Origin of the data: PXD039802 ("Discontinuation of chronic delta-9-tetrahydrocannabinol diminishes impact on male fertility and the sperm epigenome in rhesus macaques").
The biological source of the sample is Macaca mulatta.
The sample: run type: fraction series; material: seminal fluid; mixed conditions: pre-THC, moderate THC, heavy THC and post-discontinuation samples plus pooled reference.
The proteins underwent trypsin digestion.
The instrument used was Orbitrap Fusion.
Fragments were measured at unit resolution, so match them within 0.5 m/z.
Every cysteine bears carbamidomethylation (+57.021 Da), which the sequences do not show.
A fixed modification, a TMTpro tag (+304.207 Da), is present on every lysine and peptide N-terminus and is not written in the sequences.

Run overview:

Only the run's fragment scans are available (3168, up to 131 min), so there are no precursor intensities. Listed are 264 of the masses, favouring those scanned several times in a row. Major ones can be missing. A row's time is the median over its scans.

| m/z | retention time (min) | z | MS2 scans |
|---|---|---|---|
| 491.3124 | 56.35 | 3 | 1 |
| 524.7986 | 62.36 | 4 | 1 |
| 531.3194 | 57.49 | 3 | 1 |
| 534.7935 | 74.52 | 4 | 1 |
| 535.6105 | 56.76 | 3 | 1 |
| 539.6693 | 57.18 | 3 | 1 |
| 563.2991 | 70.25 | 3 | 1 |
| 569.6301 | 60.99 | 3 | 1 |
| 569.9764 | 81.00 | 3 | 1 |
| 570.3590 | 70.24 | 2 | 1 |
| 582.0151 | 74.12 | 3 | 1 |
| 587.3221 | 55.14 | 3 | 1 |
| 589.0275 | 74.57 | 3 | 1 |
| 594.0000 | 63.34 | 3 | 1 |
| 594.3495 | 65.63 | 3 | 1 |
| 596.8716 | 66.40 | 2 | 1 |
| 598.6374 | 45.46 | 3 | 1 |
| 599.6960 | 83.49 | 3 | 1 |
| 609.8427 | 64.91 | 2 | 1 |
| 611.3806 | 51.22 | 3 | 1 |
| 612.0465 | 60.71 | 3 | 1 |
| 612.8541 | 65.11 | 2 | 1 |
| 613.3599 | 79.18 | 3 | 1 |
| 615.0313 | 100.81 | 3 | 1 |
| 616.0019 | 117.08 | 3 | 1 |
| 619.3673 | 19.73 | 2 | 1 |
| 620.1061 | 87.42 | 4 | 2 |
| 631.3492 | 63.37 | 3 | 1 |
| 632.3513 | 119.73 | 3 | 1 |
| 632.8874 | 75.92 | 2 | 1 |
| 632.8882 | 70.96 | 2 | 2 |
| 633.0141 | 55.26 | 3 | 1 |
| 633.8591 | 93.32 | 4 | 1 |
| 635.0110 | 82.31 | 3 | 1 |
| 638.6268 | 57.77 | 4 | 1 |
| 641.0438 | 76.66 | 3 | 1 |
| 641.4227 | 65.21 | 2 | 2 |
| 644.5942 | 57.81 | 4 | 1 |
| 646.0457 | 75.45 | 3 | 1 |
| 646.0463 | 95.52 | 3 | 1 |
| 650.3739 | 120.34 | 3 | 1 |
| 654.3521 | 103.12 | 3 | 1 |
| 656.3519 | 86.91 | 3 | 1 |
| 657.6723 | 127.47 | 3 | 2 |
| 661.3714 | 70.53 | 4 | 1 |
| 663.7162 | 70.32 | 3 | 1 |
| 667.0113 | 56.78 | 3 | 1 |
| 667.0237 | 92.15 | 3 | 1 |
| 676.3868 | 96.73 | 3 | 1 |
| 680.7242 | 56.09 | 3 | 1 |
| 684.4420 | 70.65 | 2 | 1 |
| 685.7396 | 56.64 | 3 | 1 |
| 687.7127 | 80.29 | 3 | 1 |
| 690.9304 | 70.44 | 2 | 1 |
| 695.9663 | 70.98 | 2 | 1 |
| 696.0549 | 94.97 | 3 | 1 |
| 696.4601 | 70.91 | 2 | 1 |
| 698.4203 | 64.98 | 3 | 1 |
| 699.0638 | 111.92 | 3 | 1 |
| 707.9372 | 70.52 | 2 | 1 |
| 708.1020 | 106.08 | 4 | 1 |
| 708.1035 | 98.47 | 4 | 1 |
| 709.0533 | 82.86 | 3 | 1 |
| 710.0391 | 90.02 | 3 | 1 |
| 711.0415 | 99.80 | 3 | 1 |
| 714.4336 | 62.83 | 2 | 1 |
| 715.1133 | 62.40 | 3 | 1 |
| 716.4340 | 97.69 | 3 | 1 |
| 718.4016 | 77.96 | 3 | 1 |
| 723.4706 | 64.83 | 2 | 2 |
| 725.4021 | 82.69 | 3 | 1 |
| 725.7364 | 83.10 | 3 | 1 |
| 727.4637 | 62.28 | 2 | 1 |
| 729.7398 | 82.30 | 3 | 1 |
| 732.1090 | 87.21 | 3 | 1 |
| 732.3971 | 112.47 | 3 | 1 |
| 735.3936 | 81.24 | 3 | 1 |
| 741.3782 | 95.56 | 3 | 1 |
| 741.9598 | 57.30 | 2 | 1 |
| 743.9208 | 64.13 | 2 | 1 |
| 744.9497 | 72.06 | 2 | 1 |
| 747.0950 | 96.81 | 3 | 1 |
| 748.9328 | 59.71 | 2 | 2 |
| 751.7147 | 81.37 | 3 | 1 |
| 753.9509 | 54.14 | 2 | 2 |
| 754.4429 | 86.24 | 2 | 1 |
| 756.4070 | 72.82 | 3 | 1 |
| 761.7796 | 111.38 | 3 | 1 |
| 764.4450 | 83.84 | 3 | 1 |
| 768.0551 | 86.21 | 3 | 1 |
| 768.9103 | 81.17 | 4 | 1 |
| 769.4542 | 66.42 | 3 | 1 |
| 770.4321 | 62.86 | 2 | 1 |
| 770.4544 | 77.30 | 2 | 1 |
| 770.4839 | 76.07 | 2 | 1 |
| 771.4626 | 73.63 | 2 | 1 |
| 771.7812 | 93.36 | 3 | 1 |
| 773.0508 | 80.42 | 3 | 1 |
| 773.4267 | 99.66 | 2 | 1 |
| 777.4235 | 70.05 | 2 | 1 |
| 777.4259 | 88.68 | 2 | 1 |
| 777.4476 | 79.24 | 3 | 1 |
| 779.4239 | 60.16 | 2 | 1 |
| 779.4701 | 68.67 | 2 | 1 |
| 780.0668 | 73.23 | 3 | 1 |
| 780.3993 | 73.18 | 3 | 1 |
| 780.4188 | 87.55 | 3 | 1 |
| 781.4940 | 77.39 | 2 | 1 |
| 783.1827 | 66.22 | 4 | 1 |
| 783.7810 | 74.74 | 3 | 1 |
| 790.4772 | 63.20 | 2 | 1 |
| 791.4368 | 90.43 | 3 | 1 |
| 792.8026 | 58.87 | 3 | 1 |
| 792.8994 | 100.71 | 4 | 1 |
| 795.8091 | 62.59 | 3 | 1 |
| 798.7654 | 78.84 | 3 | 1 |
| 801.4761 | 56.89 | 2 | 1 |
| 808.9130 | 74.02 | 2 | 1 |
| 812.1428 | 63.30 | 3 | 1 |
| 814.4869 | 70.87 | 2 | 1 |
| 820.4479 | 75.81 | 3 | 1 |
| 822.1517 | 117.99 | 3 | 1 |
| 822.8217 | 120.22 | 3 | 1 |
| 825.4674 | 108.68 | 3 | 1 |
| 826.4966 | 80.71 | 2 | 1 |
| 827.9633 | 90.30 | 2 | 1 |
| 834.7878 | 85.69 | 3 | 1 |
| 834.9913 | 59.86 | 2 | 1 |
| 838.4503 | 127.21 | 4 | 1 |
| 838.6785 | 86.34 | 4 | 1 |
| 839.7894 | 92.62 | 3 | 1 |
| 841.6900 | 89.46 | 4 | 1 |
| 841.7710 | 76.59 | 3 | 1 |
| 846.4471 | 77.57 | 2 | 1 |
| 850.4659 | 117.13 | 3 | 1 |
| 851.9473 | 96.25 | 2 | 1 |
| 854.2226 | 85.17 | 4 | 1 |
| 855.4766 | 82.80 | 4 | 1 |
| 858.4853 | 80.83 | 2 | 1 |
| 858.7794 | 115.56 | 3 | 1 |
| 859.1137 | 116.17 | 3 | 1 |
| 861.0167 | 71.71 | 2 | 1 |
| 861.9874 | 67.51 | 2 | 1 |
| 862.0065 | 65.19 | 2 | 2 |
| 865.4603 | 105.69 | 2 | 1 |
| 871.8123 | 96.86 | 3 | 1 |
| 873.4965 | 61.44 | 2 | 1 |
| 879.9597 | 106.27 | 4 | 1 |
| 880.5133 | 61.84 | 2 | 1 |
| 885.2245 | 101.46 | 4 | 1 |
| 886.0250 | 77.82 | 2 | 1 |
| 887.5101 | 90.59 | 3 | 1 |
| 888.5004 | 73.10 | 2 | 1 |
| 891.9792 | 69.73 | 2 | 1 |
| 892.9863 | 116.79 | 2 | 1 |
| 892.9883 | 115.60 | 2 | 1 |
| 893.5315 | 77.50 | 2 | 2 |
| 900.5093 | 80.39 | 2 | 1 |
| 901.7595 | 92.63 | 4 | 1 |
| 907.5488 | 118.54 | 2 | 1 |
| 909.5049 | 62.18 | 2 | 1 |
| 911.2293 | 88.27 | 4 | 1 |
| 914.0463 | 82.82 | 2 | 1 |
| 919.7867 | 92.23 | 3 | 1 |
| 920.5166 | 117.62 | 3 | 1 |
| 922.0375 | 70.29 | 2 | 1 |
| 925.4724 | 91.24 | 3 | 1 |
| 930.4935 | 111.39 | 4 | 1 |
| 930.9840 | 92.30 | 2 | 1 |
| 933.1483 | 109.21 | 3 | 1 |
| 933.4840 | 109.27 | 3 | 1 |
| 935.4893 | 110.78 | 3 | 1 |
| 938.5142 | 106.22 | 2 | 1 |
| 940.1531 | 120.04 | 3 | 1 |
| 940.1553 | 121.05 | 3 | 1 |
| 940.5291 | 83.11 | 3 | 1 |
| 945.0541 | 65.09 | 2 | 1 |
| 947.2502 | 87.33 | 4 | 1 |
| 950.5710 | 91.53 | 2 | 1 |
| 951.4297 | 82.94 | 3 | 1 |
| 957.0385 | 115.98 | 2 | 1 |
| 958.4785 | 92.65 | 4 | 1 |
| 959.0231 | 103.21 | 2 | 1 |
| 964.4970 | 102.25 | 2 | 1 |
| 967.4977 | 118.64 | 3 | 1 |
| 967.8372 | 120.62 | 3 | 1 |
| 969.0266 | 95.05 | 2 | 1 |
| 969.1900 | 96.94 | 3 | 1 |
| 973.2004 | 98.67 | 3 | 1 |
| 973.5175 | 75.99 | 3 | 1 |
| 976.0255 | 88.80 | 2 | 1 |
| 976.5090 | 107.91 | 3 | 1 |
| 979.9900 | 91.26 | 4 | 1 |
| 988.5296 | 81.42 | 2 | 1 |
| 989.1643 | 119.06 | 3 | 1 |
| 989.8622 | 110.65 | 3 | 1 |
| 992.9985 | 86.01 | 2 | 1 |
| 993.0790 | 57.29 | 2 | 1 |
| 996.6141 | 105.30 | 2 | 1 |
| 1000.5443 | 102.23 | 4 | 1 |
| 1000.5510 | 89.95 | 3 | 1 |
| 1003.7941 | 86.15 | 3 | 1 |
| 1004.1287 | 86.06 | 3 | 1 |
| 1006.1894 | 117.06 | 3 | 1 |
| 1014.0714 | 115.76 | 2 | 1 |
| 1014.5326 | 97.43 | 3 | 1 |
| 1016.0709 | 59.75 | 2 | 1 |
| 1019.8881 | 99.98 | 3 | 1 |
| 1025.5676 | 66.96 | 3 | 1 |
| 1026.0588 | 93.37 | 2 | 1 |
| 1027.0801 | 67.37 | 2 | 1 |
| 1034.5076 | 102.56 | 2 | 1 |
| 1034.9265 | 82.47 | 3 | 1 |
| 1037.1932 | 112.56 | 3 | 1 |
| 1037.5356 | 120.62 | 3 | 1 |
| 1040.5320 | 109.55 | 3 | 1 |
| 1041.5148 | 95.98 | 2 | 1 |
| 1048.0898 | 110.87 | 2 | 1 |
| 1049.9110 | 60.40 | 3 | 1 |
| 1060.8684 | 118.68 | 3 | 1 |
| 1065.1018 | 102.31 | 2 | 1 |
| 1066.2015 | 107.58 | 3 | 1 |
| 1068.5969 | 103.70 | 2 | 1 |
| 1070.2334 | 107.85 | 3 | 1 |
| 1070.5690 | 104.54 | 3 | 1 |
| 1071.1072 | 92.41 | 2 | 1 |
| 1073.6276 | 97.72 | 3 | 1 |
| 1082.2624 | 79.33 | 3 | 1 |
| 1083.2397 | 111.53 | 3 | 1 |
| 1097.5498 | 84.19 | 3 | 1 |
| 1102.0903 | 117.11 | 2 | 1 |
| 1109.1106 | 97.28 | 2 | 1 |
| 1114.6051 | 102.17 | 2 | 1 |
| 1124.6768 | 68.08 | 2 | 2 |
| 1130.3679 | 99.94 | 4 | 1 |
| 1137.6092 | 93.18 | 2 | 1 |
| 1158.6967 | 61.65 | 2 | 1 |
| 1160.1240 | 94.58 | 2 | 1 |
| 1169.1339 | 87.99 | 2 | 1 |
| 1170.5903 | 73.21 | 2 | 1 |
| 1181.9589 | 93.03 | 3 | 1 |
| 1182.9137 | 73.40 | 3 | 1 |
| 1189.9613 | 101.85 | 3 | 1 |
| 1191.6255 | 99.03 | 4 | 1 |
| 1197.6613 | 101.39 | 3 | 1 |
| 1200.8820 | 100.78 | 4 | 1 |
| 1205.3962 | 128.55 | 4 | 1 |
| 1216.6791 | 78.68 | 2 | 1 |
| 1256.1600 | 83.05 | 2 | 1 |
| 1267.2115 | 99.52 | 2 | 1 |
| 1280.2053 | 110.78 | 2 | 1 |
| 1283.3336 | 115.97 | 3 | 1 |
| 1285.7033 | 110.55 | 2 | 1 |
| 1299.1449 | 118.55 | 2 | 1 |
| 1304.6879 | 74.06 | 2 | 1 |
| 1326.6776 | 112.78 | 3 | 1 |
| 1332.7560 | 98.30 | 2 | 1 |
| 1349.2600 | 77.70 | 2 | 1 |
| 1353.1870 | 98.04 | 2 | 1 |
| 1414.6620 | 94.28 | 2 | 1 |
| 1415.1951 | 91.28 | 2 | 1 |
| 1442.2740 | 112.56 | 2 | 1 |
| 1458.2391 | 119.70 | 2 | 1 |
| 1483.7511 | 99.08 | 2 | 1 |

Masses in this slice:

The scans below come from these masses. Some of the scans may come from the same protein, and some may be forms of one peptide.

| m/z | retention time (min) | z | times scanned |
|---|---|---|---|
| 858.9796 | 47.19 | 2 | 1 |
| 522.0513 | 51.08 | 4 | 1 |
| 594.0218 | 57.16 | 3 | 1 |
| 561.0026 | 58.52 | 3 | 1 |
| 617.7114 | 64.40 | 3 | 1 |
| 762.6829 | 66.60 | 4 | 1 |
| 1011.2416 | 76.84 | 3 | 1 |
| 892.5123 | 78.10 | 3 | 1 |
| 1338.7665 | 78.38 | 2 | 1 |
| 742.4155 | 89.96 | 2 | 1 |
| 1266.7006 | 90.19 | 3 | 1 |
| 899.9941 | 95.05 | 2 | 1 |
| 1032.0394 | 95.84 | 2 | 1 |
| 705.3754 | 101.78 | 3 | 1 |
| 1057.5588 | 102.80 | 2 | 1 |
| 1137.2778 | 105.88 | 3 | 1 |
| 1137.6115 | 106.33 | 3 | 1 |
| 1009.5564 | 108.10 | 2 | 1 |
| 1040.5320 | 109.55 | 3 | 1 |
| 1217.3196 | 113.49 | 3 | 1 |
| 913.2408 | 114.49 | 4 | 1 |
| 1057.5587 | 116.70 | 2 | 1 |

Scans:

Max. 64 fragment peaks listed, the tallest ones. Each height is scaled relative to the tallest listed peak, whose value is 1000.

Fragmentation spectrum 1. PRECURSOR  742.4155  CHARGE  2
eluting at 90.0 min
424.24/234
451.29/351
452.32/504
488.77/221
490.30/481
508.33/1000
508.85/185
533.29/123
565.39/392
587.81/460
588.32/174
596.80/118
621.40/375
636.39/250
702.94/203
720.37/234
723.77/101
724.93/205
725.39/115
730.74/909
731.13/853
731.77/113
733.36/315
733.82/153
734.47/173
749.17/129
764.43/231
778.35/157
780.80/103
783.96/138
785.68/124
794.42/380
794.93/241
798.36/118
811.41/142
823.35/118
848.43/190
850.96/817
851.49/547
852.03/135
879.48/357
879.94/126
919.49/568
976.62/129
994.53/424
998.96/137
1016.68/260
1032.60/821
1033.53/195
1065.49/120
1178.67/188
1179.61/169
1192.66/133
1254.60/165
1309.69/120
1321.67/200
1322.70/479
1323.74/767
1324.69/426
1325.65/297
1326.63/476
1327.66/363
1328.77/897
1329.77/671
Matched peaks: 1032.60 -> y9 | 919.49 -> y8 | 452.32 -> b1 | 490.30 -> y4 | 994.53 -> b6 | 565.39 -> b2 | 733.36 -> parent-H2O^2 | 636.39 -> b3 | 720.37 -> y6 | 424.24 -> a1 | 764.43 -> b4 | 1033.53 -> y9 isotope | 848.43 -> y7 | 1178.67 -> b8 | 1179.61 -> b8 isotope | 976.62 -> b6-H2O | 1309.69 -> b9 | 1065.49 -> b7
Top candidate: FLAQTEALMR - very high, 99%

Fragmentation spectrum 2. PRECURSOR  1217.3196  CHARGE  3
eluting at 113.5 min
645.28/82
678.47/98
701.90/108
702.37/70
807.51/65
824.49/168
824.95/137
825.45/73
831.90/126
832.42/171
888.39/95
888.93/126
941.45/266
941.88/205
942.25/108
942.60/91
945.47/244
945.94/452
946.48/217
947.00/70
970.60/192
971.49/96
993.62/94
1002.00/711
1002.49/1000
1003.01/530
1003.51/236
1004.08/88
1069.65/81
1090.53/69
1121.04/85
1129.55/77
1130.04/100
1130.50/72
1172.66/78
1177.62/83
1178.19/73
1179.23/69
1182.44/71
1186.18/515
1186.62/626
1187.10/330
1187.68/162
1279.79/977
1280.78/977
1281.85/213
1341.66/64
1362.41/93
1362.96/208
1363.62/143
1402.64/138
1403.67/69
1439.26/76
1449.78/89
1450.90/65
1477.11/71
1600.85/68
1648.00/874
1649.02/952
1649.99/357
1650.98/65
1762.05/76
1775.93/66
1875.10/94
Matched peaks: 1002.49 -> b15^2 | 1280.78 -> y20^2 | 1279.79 -> y8 | 1649.02 -> y12 isotope | 1648.00 -> y12 | 1186.18 -> b19^2 | 945.94 -> b14^2 | 970.60 -> y5 | 824.49 -> y12^2 | 1402.64 -> b10 | 831.90 -> b12^2 | 888.93 -> b13^2 | 701.90 -> b10^2 | 1130.04 -> b18^2 | 678.47 -> y3 | 971.49 -> y5 isotope | 1875.10 -> y14 | 1449.78 -> y10 | 1121.04 -> b18-NH3^2 or b18-H2O^2 | 645.28 -> b9^2 | 1069.65 -> y6 | 1090.53 -> b7 | 1403.67 -> b10 isotope | 1775.93 -> b13 | 807.51 -> y4 | 1450.90 -> y10 isotope
Top candidate: HLEGM[Oxidation]SDQAIMELNLPTGIPIVYELNK - high, 95%

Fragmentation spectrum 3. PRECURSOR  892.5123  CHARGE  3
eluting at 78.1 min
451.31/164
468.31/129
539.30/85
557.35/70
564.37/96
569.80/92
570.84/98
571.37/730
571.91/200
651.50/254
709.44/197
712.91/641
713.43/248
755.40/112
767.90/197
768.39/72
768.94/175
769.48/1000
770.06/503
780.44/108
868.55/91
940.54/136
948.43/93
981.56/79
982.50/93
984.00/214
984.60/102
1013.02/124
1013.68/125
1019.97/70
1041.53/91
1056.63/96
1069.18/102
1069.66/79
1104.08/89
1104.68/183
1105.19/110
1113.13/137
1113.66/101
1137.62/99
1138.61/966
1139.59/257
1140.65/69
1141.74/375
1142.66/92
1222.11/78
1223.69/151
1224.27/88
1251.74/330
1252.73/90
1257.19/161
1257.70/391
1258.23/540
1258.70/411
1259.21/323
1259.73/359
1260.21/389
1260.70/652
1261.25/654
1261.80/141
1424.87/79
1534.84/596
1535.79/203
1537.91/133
Matched peaks: 769.48 -> b9^2 | 1138.61 -> y7 | 571.37 -> b5^2 | 712.91 -> b8^2 | 1534.84 -> y11 | 1141.74 -> b5 | 1251.74 -> y8 | 1139.59 -> y7 isotope | 651.50 -> y3 | 984.00 -> y12^2 | 1535.79 -> y11 isotope | 709.44 -> b4 | 767.90 -> y11^2 | 451.31 -> y1 | 1113.13 -> b15^2 | 940.54 -> y5 | 1537.91 -> b9 | 468.31 -> b1 | 1013.02 -> b13^2 | 780.44 -> y4 | 1069.18 -> y14^2 | 1056.63 -> b14^2 | 564.37 -> y2 | 948.43 -> b12^2 | 1142.66 -> b5 isotope | 569.80 -> y7^2 | 1041.53 -> y6 | 868.55 -> b11^2 | 1252.73 -> y8 isotope | 1104.08 -> b15-H2O^2 | 539.30 -> b2 | 1424.87 -> b8
Top candidate: YAGLKPGELPTCESLK - very high, 99%

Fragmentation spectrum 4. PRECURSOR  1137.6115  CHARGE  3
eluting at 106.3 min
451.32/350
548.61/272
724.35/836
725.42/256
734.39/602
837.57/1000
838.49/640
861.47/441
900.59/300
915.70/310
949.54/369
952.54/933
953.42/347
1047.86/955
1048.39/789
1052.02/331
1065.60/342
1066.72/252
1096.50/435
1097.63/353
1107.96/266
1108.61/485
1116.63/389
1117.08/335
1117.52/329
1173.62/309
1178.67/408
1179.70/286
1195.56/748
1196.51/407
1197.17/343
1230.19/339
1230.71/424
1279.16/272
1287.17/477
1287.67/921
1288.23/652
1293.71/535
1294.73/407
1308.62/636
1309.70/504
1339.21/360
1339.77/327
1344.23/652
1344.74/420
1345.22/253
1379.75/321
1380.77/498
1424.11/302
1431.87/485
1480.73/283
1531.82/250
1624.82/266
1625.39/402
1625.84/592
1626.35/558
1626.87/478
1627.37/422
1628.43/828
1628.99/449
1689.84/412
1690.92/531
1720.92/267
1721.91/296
Matched peaks: 837.57 -> y4 | 952.54 -> y5 | 1287.67 -> b21^2 | 724.35 -> y3 | 1195.56 -> b8 | 1344.23 -> b22^2 | 838.49 -> y4 isotope | 1308.62 -> b9 | 734.39 -> b4 | 1293.71 -> y8 | 1690.92 -> y12 isotope | 1309.70 -> b9 isotope | 1108.61 -> y17^2 | 861.47 -> b13^2 | 1096.50 -> b7 | 1689.84 -> y12 | 1178.67 -> y7 | 1294.73 -> y8 isotope | 1196.51 -> b8 isotope | 949.54 -> b6 | 1339.21 -> y21^2 | 1097.63 -> b7 isotope | 451.32 -> y1 | 953.42 -> y5 isotope | 1065.60 -> y6 | 1230.19 -> b20^2 | 1117.08 -> b18^2 | 1052.02 -> y16^2 | 1379.75 -> b10 | 1173.62 -> b19^2 | 1424.11 -> b23^2 | 1179.70 -> y7 isotope | 1480.73 -> b24^2 or a11 | 548.61 -> b7^2 | 1107.96 -> b18-H2O^2 | 725.42 -> y3 isotope | 1066.72 -> y6 isotope | 1531.82 -> y10
Top candidate: LNSDSQFVLAQ[Deamidated]NVGTTHDLLDICLK - low, 45%; or LNSDSQFVLAQN[Deamidated]VGTTHDLLDICLK - very low, 35%; or none of these - very low, 20%
Positional isomers that this scan does not fully resolve.

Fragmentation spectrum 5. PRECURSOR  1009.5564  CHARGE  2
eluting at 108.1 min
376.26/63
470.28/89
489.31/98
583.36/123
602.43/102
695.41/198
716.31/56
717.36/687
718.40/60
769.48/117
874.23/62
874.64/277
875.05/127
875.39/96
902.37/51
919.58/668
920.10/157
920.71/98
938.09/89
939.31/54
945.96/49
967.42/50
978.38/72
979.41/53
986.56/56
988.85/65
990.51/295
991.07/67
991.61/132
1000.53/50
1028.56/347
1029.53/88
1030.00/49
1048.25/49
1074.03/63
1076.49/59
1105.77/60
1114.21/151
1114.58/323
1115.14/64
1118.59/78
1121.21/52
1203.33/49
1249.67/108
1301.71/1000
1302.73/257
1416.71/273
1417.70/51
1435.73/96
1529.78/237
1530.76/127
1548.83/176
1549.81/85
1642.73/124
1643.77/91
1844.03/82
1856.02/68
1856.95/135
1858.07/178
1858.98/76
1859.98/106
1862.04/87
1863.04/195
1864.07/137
Matched peaks: 1301.71 -> y11 | 717.36 -> b4 | 1028.56 -> y8 | 990.51 -> b7 | 1416.71 -> y12 | 1302.73 -> y11 isotope | 1529.78 -> y13 | 1548.83 -> b11 | 1642.73 -> y14 | 583.36 -> y5 | 769.48 -> y6 | 1249.67 -> b9 | 602.43 -> b3 | 489.31 -> b2 | 1435.73 -> b10 | 875.39 -> b6 | 1643.77 -> y14 isotope | 470.28 -> y4 | 1029.53 -> y8 isotope | 1549.81 -> b11 isotope | 1844.03 -> b14 | 1118.59 -> b8 | 376.26 -> b1 | 718.40 -> b4 isotope | 1000.53 -> parent-H2O^2
Top candidate: AILDGTDQMWLPVVR - very high, 99%

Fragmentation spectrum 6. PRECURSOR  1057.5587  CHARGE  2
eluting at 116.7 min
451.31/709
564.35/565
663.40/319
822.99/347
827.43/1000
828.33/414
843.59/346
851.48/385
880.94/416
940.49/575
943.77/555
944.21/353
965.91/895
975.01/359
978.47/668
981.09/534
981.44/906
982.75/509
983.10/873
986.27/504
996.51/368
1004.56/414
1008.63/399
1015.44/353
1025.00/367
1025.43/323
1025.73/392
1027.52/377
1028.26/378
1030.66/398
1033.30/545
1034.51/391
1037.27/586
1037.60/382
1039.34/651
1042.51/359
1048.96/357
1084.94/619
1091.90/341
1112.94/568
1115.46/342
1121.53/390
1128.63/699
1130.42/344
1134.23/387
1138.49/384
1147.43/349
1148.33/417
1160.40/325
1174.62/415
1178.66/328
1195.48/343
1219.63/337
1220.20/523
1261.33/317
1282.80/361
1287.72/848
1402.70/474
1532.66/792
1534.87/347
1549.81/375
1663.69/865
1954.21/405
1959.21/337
Matched peaks: 827.43 -> b4 | 1287.72 -> y8 | 1532.66 -> b10-H2O | 451.31 -> y1 | 940.49 -> b5 | 564.35 -> y2 | 1402.70 -> y9 | 1174.62 -> y7 | 828.33 -> b4 isotope | 851.48 -> y5 | 1549.81 -> y10 | 663.40 -> y3
Top candidate: MEFDICYTSVLK - very high, 99%

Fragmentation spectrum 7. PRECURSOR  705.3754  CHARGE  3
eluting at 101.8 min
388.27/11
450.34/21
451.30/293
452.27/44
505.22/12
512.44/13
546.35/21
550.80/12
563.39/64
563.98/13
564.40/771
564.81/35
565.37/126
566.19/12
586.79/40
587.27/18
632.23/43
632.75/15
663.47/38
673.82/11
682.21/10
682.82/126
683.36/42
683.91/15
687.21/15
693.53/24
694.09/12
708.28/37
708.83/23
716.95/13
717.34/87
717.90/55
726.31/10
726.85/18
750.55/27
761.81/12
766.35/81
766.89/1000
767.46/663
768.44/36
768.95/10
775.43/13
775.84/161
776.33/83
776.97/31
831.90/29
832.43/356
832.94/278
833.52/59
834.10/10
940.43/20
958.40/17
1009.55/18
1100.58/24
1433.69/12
Same neutral mass as scan 6, in a different charge state, but 15 min earlier. The peaks in common include scan 6's b5, y1, y2 and y3.
Matched peaks: 564.40 -> y2 | 832.43 -> b11^2 | 451.30 -> y1 | 682.82 -> b8^2 | 717.34 -> b9-H2O^2 | 776.33 -> b10^2 | 766.35 -> y10-H2O^2 | 452.27 -> y1 isotope | 632.23 -> b7^2 | 663.47 -> y3 | 750.55 -> y4 | 1100.58 -> b6 | 546.35 -> y2-H2O | 940.43 -> b5
Top candidate: MEFDICYTSVLK - very high, 99%

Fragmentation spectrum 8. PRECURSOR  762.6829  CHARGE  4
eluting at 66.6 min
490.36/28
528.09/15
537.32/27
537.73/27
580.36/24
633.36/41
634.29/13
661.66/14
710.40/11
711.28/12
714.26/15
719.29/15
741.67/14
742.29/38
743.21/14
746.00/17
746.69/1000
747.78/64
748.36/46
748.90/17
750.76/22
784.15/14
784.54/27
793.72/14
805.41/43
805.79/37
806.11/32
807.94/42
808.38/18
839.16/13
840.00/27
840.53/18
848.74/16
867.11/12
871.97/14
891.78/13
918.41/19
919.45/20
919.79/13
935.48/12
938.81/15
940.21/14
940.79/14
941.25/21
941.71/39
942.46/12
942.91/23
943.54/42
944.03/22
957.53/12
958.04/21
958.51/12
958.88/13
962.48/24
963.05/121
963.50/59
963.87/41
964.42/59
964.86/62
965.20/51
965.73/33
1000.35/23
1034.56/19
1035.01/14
Matched peaks: 748.36 -> y6 | 805.41 -> y7 | 633.36 -> y5 | 634.29 -> y5 isotope
Top candidate: ELKPTKPM[Oxidation]QFLGDEETVR isolated at M+1 - high, 90%

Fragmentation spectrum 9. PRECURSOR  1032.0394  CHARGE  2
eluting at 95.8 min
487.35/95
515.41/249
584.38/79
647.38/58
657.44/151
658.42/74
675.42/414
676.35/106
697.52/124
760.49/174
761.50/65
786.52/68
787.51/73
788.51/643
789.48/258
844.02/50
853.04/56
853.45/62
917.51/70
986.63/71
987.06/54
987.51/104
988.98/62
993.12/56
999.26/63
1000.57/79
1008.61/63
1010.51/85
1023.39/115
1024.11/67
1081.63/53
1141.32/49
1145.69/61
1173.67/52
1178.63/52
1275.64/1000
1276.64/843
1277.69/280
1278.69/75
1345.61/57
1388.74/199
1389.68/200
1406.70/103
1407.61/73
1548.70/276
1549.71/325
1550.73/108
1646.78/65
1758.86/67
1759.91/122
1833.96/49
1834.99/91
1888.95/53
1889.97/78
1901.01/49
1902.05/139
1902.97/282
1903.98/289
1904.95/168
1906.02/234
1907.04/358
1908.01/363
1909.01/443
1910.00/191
Matched peaks: 1275.64 -> y11 | 1276.64 -> y11 isotope | 788.51 -> b4 | 675.42 -> b3 | 1549.71 -> y13 isotope | 1277.69 -> b8 | 1548.70 -> y13 | 789.48 -> b4 isotope | 515.41 -> b2 | 1389.68 -> b9-NH3 | 1388.74 -> y12 | 760.49 -> a4 | 657.44 -> y6 or b3-H2O | 1023.39 -> parent-H2O^2 | 676.35 -> b3 isotope | 1406.70 -> b9 | 487.35 -> a2 | 1000.57 -> y9-H2O | 1278.69 -> b8 isotope | 1407.61 -> b9 isotope | 917.51 -> y8 | 786.52 -> y7 | 1758.86 -> b13-NH3 | 647.38 -> a3 | 1888.95 -> b14 | 1178.63 -> y10
Top candidate: PICLPCTMEANLALR - very high, 99%

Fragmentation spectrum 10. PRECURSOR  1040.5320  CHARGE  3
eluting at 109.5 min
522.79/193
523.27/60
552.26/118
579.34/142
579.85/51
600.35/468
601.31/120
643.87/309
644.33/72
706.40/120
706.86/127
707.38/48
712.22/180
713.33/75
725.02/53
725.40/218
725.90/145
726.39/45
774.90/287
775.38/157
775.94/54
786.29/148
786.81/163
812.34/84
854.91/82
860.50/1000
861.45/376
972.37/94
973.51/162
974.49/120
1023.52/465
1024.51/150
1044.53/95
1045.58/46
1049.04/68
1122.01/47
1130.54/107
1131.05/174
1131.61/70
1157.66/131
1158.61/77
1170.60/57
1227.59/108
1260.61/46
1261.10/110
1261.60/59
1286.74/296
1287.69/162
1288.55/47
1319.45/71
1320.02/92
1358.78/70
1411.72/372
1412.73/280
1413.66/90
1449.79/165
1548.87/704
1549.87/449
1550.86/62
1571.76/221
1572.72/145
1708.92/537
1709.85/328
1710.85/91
Matched peaks: 860.50 -> y7 | 1548.87 -> b11 | 1708.92 -> b12 | 600.35 -> y5 | 1023.52 -> y8 | 1549.87 -> b11 isotope | 861.45 -> y7 isotope | 1411.72 -> y12 | 1709.85 -> b12 isotope | 643.87 -> b9^2 | 1286.74 -> b9 | 774.90 -> b11^2 | 1412.73 -> y12 isotope | 1571.76 -> y13 | 725.40 -> b10^2 | 522.79 -> b7^2 | 1131.05 -> b17^2 | 1449.79 -> b10 | 786.81 -> y13^2 | 1287.69 -> b9 isotope | 973.51 -> b6 | 1024.51 -> y8 isotope | 1572.72 -> y13 isotope | 579.34 -> b8^2 | 1157.66 -> b8 | 601.31 -> y5 isotope | 706.40 -> y12^2 | 974.49 -> b6 isotope | 1261.10 -> b19^2 | 1227.59 -> y10 | 1044.53 -> b7 | 854.91 -> b12^2 | 1158.61 -> b8 isotope | 1358.78 -> b21^2 | 1049.04 -> b16^2 | 1170.60 -> y9 | 1045.58 -> b7 isotope
Top candidate: LLQEGQALEYVCPSGFYPYPVQTR - very high, 99%

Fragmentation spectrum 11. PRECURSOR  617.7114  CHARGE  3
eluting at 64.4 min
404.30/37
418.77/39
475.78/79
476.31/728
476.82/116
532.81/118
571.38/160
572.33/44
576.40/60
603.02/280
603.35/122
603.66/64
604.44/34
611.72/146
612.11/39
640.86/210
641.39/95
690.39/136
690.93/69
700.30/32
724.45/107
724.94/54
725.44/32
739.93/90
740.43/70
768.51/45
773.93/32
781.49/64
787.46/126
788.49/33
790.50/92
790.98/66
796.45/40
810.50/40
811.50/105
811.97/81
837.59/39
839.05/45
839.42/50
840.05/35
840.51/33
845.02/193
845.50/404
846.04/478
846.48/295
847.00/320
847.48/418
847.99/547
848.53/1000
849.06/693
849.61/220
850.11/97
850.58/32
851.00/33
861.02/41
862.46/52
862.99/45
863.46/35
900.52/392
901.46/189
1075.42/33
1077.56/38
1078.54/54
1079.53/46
Matched peaks: 476.31 -> b3^2 | 900.52 -> y8 | 640.86 -> b6^2 | 901.46 -> y8 isotope | 571.38 -> y5 | 611.72 -> parent-H2O^3 | 690.39 -> b7^2 | 787.46 -> y7 | 532.81 -> b4^2 | 724.45 -> y10^2 | 790.50 -> b9^2 | 739.93 -> b8^2 | 576.40 -> b5^2 | 839.05 -> b10^2 | 572.33 -> y5 isotope | 404.30 -> b1 | 788.49 -> y7 isotope | 700.30 -> y6
Top candidate: VKDISEVVTPR - very high, 99%

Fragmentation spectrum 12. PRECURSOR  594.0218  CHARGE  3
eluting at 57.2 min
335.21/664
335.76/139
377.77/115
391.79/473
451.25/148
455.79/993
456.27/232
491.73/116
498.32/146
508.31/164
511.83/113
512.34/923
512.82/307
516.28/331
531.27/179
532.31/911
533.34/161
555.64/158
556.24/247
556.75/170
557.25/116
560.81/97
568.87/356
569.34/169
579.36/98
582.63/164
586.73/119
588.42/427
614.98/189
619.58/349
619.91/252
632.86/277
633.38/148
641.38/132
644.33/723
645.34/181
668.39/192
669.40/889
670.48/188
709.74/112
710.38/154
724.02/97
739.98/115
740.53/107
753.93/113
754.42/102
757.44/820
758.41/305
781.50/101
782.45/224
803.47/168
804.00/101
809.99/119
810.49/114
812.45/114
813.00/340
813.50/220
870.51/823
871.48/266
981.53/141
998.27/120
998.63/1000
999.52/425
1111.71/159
Matched peaks: 998.63 -> y8 | 455.79 -> b5^2 | 512.34 -> b6^2 | 532.31 -> b2 | 669.40 -> b3 | 870.51 -> y7 | 757.44 -> y6 | 644.33 -> y5 | 335.21 -> b3^2 | 391.79 -> b4^2 | 999.52 -> y8 isotope | 568.87 -> b7^2 | 516.28 -> y4 | 758.41 -> y6 isotope | 632.86 -> b8^2 | 871.48 -> y7 isotope | 556.24 -> y9^2 | 782.45 -> b4 | 670.48 -> b3 isotope | 645.34 -> y5 isotope | 803.47 -> b11^2 | 533.34 -> b2 isotope | 1111.71 -> y9 | 981.53 -> y8-NH3 | 641.38 -> a3 | 753.93 -> b10^2
Top candidate: VQHIQLLQQNVR - very high, 99%

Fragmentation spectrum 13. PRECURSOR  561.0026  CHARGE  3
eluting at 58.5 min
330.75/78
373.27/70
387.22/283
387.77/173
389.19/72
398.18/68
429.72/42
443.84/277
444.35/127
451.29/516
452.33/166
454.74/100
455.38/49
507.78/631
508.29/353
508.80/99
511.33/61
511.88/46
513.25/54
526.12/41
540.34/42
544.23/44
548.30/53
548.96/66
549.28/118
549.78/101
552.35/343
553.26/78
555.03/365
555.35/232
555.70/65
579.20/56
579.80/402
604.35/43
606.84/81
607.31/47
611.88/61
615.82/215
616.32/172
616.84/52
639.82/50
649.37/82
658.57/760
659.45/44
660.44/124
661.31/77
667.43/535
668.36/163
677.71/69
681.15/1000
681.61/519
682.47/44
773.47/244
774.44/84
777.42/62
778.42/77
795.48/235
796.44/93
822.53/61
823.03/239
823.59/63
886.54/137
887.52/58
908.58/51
Matched peaks: 507.78 -> b6^2 | 667.43 -> y3 | 451.29 -> y1 | 555.03 -> parent-H2O^3 | 552.35 -> y2 | 387.22 -> b4^2 | 443.84 -> b5^2 | 773.47 -> b4 | 795.48 -> y4 | 615.82 -> b8^2 | 452.33 -> y1 isotope | 668.36 -> y3 isotope | 886.54 -> b5 | 660.44 -> b3 | 454.74 -> y5^2 | 796.44 -> y4 isotope | 774.44 -> b4 isotope | 649.37 -> y3-H2O | 606.84 -> b8-H2O^2 | 553.26 -> y2 isotope | 398.18 -> y4^2 | 777.42 -> y4-H2O | 511.33 -> y6^2 | 887.52 -> b5 isotope | 513.25 -> b2 | 908.58 -> y5
Top candidate: HAFILQDTK - very high, 99%

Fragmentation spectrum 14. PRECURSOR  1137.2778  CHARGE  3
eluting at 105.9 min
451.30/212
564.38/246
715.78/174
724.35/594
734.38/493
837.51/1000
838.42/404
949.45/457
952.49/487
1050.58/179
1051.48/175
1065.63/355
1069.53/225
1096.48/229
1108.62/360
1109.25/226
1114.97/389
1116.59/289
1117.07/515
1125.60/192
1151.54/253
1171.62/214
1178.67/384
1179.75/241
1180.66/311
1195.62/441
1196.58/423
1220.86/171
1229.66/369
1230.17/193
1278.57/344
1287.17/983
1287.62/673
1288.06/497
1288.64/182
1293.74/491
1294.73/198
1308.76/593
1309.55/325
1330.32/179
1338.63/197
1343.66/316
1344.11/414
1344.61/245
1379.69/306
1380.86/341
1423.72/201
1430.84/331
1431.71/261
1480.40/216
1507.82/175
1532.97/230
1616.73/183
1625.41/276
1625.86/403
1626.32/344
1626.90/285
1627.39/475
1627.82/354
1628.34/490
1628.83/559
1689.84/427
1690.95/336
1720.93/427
Matched peaks: 837.51 -> y4 | 1287.17 -> b21^2 | 724.35 -> y3 | 1308.76 -> b9 | 734.38 -> b4 | 1293.74 -> y8 | 952.49 -> y5 | 949.45 -> b6 | 1195.62 -> b8 | 1689.84 -> y12 | 1720.93 -> b13 | 1344.11 -> b22^2 | 838.42 -> y4 isotope | 1178.67 -> y7 | 1229.66 -> b20^2 | 1065.63 -> y6 | 1690.95 -> y12 isotope | 1430.84 -> y9 | 1379.69 -> b10 | 1116.59 -> b18^2 | 1431.71 -> y9 isotope | 564.38 -> y2 | 1179.75 -> y7 isotope | 1096.48 -> b7 | 1480.40 -> b24^2 | 451.30 -> y1 | 1423.72 -> b23^2 | 1294.73 -> y8 isotope | 1338.63 -> y21^2 | 1507.82 -> b11 | 715.78 -> y9^2 | 1220.86 -> b20-H2O^2
Top candidate: LNSDSQFVLAQNVGTTHDLLDICLK - very high, 99%

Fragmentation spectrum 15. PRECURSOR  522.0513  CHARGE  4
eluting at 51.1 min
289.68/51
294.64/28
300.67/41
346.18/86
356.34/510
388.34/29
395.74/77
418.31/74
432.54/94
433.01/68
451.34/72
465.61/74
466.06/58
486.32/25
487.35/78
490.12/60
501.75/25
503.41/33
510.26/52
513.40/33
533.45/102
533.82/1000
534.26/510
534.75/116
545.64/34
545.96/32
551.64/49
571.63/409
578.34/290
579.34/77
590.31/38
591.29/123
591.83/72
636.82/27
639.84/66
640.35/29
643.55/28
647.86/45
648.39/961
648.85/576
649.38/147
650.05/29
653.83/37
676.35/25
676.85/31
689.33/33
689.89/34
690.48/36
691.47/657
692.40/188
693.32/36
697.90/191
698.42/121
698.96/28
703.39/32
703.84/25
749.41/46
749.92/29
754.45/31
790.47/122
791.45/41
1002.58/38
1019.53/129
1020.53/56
Matched peaks: 533.82 -> y6^2 | 648.39 -> y8^2 | 691.47 -> b3 | 356.34 -> y6^3 | 578.34 -> b2 | 697.90 -> y9^2 | 692.40 -> b3 isotope | 1019.53 -> b6 | 591.29 -> y7^2 | 790.47 -> b4 | 432.54 -> y8^3 | 346.18 -> b3^2 | 579.34 -> b2 isotope | 418.31 -> b1 | 451.34 -> y1 | 1020.53 -> b6 isotope | 510.26 -> b6^2 | 749.41 -> b10^2 | 791.45 -> b4 isotope | 754.45 -> y10^2 | 636.82 -> b8^2
Top candidate: ICLVNDPRPQHK - very high, 99%

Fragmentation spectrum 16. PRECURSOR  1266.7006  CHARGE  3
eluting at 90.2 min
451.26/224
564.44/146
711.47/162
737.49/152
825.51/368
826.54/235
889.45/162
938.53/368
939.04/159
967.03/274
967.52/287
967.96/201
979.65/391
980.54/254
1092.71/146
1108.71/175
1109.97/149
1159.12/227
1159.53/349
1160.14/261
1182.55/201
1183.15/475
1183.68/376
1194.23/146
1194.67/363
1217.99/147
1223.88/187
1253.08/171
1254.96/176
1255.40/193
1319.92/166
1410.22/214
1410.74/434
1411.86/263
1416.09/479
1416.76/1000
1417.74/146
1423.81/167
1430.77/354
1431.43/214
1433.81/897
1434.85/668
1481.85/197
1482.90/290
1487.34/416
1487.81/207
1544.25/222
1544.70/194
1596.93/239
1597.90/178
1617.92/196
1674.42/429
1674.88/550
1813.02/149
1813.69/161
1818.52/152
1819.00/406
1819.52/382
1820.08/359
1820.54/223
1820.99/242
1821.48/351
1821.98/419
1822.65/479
Matched peaks: 1416.76 -> b7-NH3 | 1433.81 -> b7 | 1434.85 -> b7 isotope | 1674.88 -> b26^2 | 1183.15 -> y20^2 | 1410.74 -> y10 | 1487.34 -> b23^2 | 979.65 -> b3 | 825.51 -> y4 | 938.53 -> y5 | 1194.67 -> b17^2 | 1430.77 -> b22^2 | 1159.53 -> b16^2 | 1411.86 -> y10 isotope | 980.54 -> b3 isotope | 1596.93 -> y12 | 826.54 -> y4 isotope | 451.26 -> y1 | 1544.25 -> b24^2 | 1410.22 -> y24^2 | 1481.85 -> y11 | 1617.92 -> b25^2 | 1597.90 -> y12 isotope | 1108.71 -> y7 | 711.47 -> y3 | 889.45 -> b11^2 | 939.04 -> b12^2 | 737.49 -> b1 | 1092.71 -> b15-H2O^2 | 1417.74 -> b7-NH3 isotope | 564.44 -> y2
Top candidate: KIEPELDGSAQ[Deamidated]VTSHDASTNGLINFIK - low, 40%; or none of these - low, 60%

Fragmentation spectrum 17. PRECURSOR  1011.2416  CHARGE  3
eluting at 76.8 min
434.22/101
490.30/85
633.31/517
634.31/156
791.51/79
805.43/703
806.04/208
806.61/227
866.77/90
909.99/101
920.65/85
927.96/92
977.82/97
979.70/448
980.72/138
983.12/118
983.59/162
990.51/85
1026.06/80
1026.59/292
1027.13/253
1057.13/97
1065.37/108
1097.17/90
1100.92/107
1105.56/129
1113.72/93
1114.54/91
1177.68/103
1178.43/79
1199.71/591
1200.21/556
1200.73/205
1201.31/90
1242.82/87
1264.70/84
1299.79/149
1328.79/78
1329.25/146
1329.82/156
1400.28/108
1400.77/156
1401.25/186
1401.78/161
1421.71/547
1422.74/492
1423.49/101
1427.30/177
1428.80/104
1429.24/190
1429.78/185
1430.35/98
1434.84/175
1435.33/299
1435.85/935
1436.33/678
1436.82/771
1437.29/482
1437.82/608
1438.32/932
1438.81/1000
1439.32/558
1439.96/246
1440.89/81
Matched peaks: 805.43 -> y7 | 1199.71 -> b13^2 | 1421.71 -> y12 | 633.31 -> y5 | 1422.74 -> y12 isotope | 979.70 -> b3 | 1026.59 -> y15^2 | 1429.24 -> b17^2 | 983.59 -> b9^2 | 634.31 -> y5 isotope | 980.72 -> b3 isotope | 1065.37 -> y9 | 1177.68 -> b5 | 434.22 -> b1 | 1057.13 -> b10^2 | 1113.72 -> b11^2 | 927.96 -> y13^2 | 866.77 -> y17^3 | 1242.82 -> y16^2 | 490.30 -> b3^2 | 1264.70 -> b14^2 | 1328.79 -> b15^2
Top candidate: ELKPTKPMQFLGDEETVR isolated at M+1 - very high, 99%

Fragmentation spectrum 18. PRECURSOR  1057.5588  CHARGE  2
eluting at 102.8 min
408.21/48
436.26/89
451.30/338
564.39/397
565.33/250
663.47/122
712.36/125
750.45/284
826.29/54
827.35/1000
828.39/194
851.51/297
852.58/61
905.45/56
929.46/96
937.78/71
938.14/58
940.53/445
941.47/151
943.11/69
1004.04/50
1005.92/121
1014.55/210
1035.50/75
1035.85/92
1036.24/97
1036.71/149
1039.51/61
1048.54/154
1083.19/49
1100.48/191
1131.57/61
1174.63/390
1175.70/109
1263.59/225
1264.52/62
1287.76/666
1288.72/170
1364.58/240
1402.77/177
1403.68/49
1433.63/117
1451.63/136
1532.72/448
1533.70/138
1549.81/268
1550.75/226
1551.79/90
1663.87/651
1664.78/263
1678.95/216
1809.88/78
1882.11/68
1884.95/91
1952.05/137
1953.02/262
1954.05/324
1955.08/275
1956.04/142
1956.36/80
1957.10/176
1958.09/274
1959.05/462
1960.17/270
Same precursor as scan 6, but 14 min earlier. Recurring here: that scan's y1, y2, y3, y5, y7, y8, y9 and y10.
Matched peaks: 827.35 -> b4 | 1287.76 -> y8 | 1663.87 -> b11 | 1532.72 -> b10-H2O | 940.53 -> b5 | 564.39 -> y2 | 1174.63 -> y7 | 451.30 -> y1 | 851.51 -> y5 | 750.45 -> y4 | 1549.81 -> y10 | 1664.78 -> b11 isotope | 565.33 -> b2 | 1364.58 -> b8 | 1550.75 -> b10 | 1263.59 -> b7 | 1678.95 -> y11 | 1014.55 -> y6 | 828.39 -> b4 isotope | 1100.48 -> b6 | 1402.77 -> y9 | 1288.72 -> y8 isotope | 1048.54 -> parent-H2O^2 | 941.47 -> b5 isotope | 1533.70 -> b10-H2O isotope | 1451.63 -> b9 | 712.36 -> b3 | 663.47 -> y3 | 1433.63 -> b9-H2O | 1175.70 -> y7 isotope | 1551.79 -> b10 isotope | 436.26 -> b1 | 1264.52 -> b7 isotope | 852.58 -> y5 isotope | 1403.68 -> y9 isotope | 408.21 -> a1
Top candidate: MEFDICYTSVLK - very high, 99%

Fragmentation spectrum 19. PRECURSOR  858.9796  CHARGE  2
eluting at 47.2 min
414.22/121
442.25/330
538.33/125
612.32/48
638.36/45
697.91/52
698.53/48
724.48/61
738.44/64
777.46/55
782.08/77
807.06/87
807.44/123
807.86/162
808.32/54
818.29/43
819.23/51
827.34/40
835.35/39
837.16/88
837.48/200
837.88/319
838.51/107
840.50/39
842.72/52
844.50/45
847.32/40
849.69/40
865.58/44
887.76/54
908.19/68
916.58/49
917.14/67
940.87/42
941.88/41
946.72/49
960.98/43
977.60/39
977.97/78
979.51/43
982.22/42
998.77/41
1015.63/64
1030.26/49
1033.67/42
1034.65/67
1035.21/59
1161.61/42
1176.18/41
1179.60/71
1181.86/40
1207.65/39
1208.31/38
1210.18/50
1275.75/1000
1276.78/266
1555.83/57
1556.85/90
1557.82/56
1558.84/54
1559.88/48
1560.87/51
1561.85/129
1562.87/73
Matched peaks: 1275.75 -> y8 | 442.25 -> b1 | 1276.78 -> y8 isotope | 837.48 -> a4 | 538.33 -> y2 | 414.22 -> a1 | 1179.60 -> b7 | 1015.63 -> y6 | 738.44 -> y4 | 638.36 -> y8^2 | 865.58 -> b4 | 979.51 -> b5
Top candidate: HPYYNSISK - very high, 98%

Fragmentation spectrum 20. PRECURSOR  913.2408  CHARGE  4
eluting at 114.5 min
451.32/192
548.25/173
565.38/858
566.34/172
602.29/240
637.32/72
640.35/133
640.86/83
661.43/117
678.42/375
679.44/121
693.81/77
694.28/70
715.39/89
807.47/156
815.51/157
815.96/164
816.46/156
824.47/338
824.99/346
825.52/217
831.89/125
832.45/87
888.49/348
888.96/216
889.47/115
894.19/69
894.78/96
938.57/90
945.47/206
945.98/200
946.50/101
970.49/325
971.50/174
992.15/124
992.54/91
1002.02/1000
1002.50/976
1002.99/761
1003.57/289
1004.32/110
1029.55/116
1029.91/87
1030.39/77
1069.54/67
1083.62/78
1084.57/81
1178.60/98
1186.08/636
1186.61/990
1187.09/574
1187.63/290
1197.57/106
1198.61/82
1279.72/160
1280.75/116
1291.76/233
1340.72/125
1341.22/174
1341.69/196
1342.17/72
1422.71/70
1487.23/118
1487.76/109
The same neutral mass as scan 2, at another charge. A modification may sit on another residue here, which would move the fragments between the two sites. Recurring here: that scan's b15^2, b19^2, y3, y4, y5, y6, y8 and y12^2.
Matched peaks: 1002.02 -> b15^2 | 565.38 -> y2 | 1186.08 -> b19^2 | 678.42 -> y3 | 888.49 -> b13^2 | 824.47 -> y12^2 | 970.49 -> y5 | 945.47 -> b14^2 | 451.32 -> y1 | 971.50 -> y5 isotope | 548.25 -> y2-NH3 | 566.34 -> y2 isotope | 1279.72 -> y8 | 807.47 -> y4 | 640.35 -> y8^2 | 831.89 -> b12^2 | 1340.72 -> b22^2 | 679.44 -> y3 isotope | 1487.23 -> b24^2 | 661.43 -> y3-NH3 | 1280.75 -> y8 isotope | 693.81 -> b10^2 | 637.32 -> b9^2 | 1422.71 -> b23^2 | 1069.54 -> y6
Top candidate: HLEGMSDQAIM[Oxidation]ELNLPTGIPIVYELNK - very high, 98%

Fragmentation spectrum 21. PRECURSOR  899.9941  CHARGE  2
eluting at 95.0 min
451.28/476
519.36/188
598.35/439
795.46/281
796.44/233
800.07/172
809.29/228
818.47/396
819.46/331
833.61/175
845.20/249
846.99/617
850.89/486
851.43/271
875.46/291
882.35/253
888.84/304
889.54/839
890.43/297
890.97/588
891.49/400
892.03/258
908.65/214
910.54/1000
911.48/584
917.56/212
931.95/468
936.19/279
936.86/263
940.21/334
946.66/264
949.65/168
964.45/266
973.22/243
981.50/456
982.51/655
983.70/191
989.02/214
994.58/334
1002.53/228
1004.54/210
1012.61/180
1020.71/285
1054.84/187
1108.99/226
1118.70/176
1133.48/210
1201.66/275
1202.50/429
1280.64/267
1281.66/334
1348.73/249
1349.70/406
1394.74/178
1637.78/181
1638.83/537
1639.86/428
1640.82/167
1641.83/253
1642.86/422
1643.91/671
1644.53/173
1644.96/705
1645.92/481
Matched peaks: 910.54 -> b5 | 889.54 -> y5 | 890.97 -> parent-H2O^2 | 911.48 -> b5 isotope | 451.28 -> y1 | 981.50 -> b6 | 598.35 -> y2 | 818.47 -> y4 | 890.43 -> y5 isotope | 795.46 -> b4 | 1201.66 -> b8 | 1280.64 -> y8 | 1348.73 -> b9 | 1004.54 -> y6 | 1133.48 -> y7 | 519.36 -> b2
Top candidate: TLFEDAGYFK - very high, 99%

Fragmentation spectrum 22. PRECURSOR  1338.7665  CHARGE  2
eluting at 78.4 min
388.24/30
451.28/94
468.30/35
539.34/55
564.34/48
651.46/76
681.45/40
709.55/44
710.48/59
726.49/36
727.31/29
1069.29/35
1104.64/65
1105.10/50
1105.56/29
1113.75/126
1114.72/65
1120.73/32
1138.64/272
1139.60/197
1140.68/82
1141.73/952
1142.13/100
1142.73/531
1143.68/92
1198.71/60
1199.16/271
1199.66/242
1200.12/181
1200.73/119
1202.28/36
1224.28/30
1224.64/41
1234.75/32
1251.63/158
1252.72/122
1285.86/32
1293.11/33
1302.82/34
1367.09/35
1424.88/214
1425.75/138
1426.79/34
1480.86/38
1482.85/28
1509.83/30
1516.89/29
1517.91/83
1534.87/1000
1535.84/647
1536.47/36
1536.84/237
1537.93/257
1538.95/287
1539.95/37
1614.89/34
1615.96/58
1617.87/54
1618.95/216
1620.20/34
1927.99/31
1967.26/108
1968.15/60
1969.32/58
Matched peaks: 1534.87 -> y11 | 1141.73 -> b5 | 1535.84 -> y11 isotope | 1538.95 -> b9 isotope | 1138.64 -> y7 | 1537.93 -> b9 | 1424.88 -> b8 | 1139.60 -> y7 isotope | 1251.63 -> y8 | 1425.75 -> b8 isotope | 1113.75 -> a5 | 1252.72 -> y8 isotope | 1967.26 -> y12 | 451.28 -> y1 | 1517.91 -> y11-NH3 | 651.46 -> y3 | 1968.15 -> y12 isotope | 710.48 -> y10-H2O^2 | 539.34 -> b2 | 564.34 -> y2 | 709.55 -> b4 | 681.45 -> a4 | 468.30 -> b1 | 1069.29 -> y14^2 | 1234.75 -> y8-NH3 | 1120.73 -> y7-H2O | 1516.89 -> y11-H2O
Top candidate: YAGLKPGELPTCESLK isolated at M+1 - very high, 99%

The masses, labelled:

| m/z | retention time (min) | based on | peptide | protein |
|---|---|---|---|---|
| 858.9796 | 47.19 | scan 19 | HPYYNSISK | PGAM2 |
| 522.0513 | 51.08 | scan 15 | ICLVNDPRPQHK | BLMH |
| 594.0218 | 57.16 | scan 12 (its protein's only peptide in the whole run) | VQHIQLLQQNVR | Fibrinogen alpha chain (G7MS63) (rests on one peptide) |
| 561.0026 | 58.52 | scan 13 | HAFILQDTK | Complement C2 (F6YJW2) |
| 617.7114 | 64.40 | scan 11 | VKDISEVVTPR | Complement C2 (F6YJW2) |
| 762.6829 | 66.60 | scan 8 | ELKPTKPM[Oxidation]QFLGDEETVR isolated at M+1 | PGAM2 |
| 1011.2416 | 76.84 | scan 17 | ELKPTKPMQFLGDEETVR isolated at M+1 | PGAM2 |
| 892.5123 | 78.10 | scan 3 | YAGLKPGELPTCESLK | PGAM2 |
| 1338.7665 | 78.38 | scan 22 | YAGLKPGELPTCESLK isolated at M+1 | PGAM2 |
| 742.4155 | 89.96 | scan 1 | FLAQTEALMR | GPI |
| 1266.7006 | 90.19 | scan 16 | KIEPELDGSAQ[Deamidated]VTSHDASTNGLINFIK (only a guess) | GPI, if the peptide is right |
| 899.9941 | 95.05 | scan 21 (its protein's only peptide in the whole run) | TLFEDAGYFK | GNPTG (rests on one peptide) |
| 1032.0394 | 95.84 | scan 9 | PICLPCTMEANLALR | Complement C2 (F6YJW2) |
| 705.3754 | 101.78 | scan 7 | MEFDICYTSVLK | PGAM2 |
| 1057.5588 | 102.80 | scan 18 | MEFDICYTSVLK | PGAM2 |
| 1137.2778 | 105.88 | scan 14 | LNSDSQFVLAQNVGTTHDLLDICLK | BLMH |
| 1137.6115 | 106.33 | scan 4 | LNSDSQFVLAQ[Deamidated]NVGTTHDLLDICLK (site uncertain) | BLMH |
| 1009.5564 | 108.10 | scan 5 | AILDGTDQMWLPVVR | PGAM2 |
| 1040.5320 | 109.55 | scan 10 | LLQEGQALEYVCPSGFYPYPVQTR | Complement C2 (F6YJW2) |
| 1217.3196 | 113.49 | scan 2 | HLEGM[Oxidation]SDQAIMELNLPTGIPIVYELNK | PGAM2 |
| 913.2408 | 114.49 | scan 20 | HLEGMSDQAIM[Oxidation]ELNLPTGIPIVYELNK | PGAM2 |
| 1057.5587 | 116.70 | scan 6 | MEFDICYTSVLK | PGAM2 |

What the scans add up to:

- Scans 2, 3, 5, 6, 7, 8, 17, 18, 19, 20 and 22: 6 peptides of Phosphoglycerate mutase (PGAM2, G7MLE5). These scans cover residues 50-61, 69-83, 130-138, 142-157 and 196-240 of its 253 residues.
- Scans 4, 14 and 15: 2 peptides of Bleomycin hydrolase (BLMH, H9ER37). These scans cover residues 18-42 and 268-279 of its 455 residues.
- Scans 9, 10, 11 and 13: 4 peptides of Complement C2 (C2, F6YJW2). These scans cover residues 282-290, 426-440, 553-576 and 1170-1180 of its 1265 residues.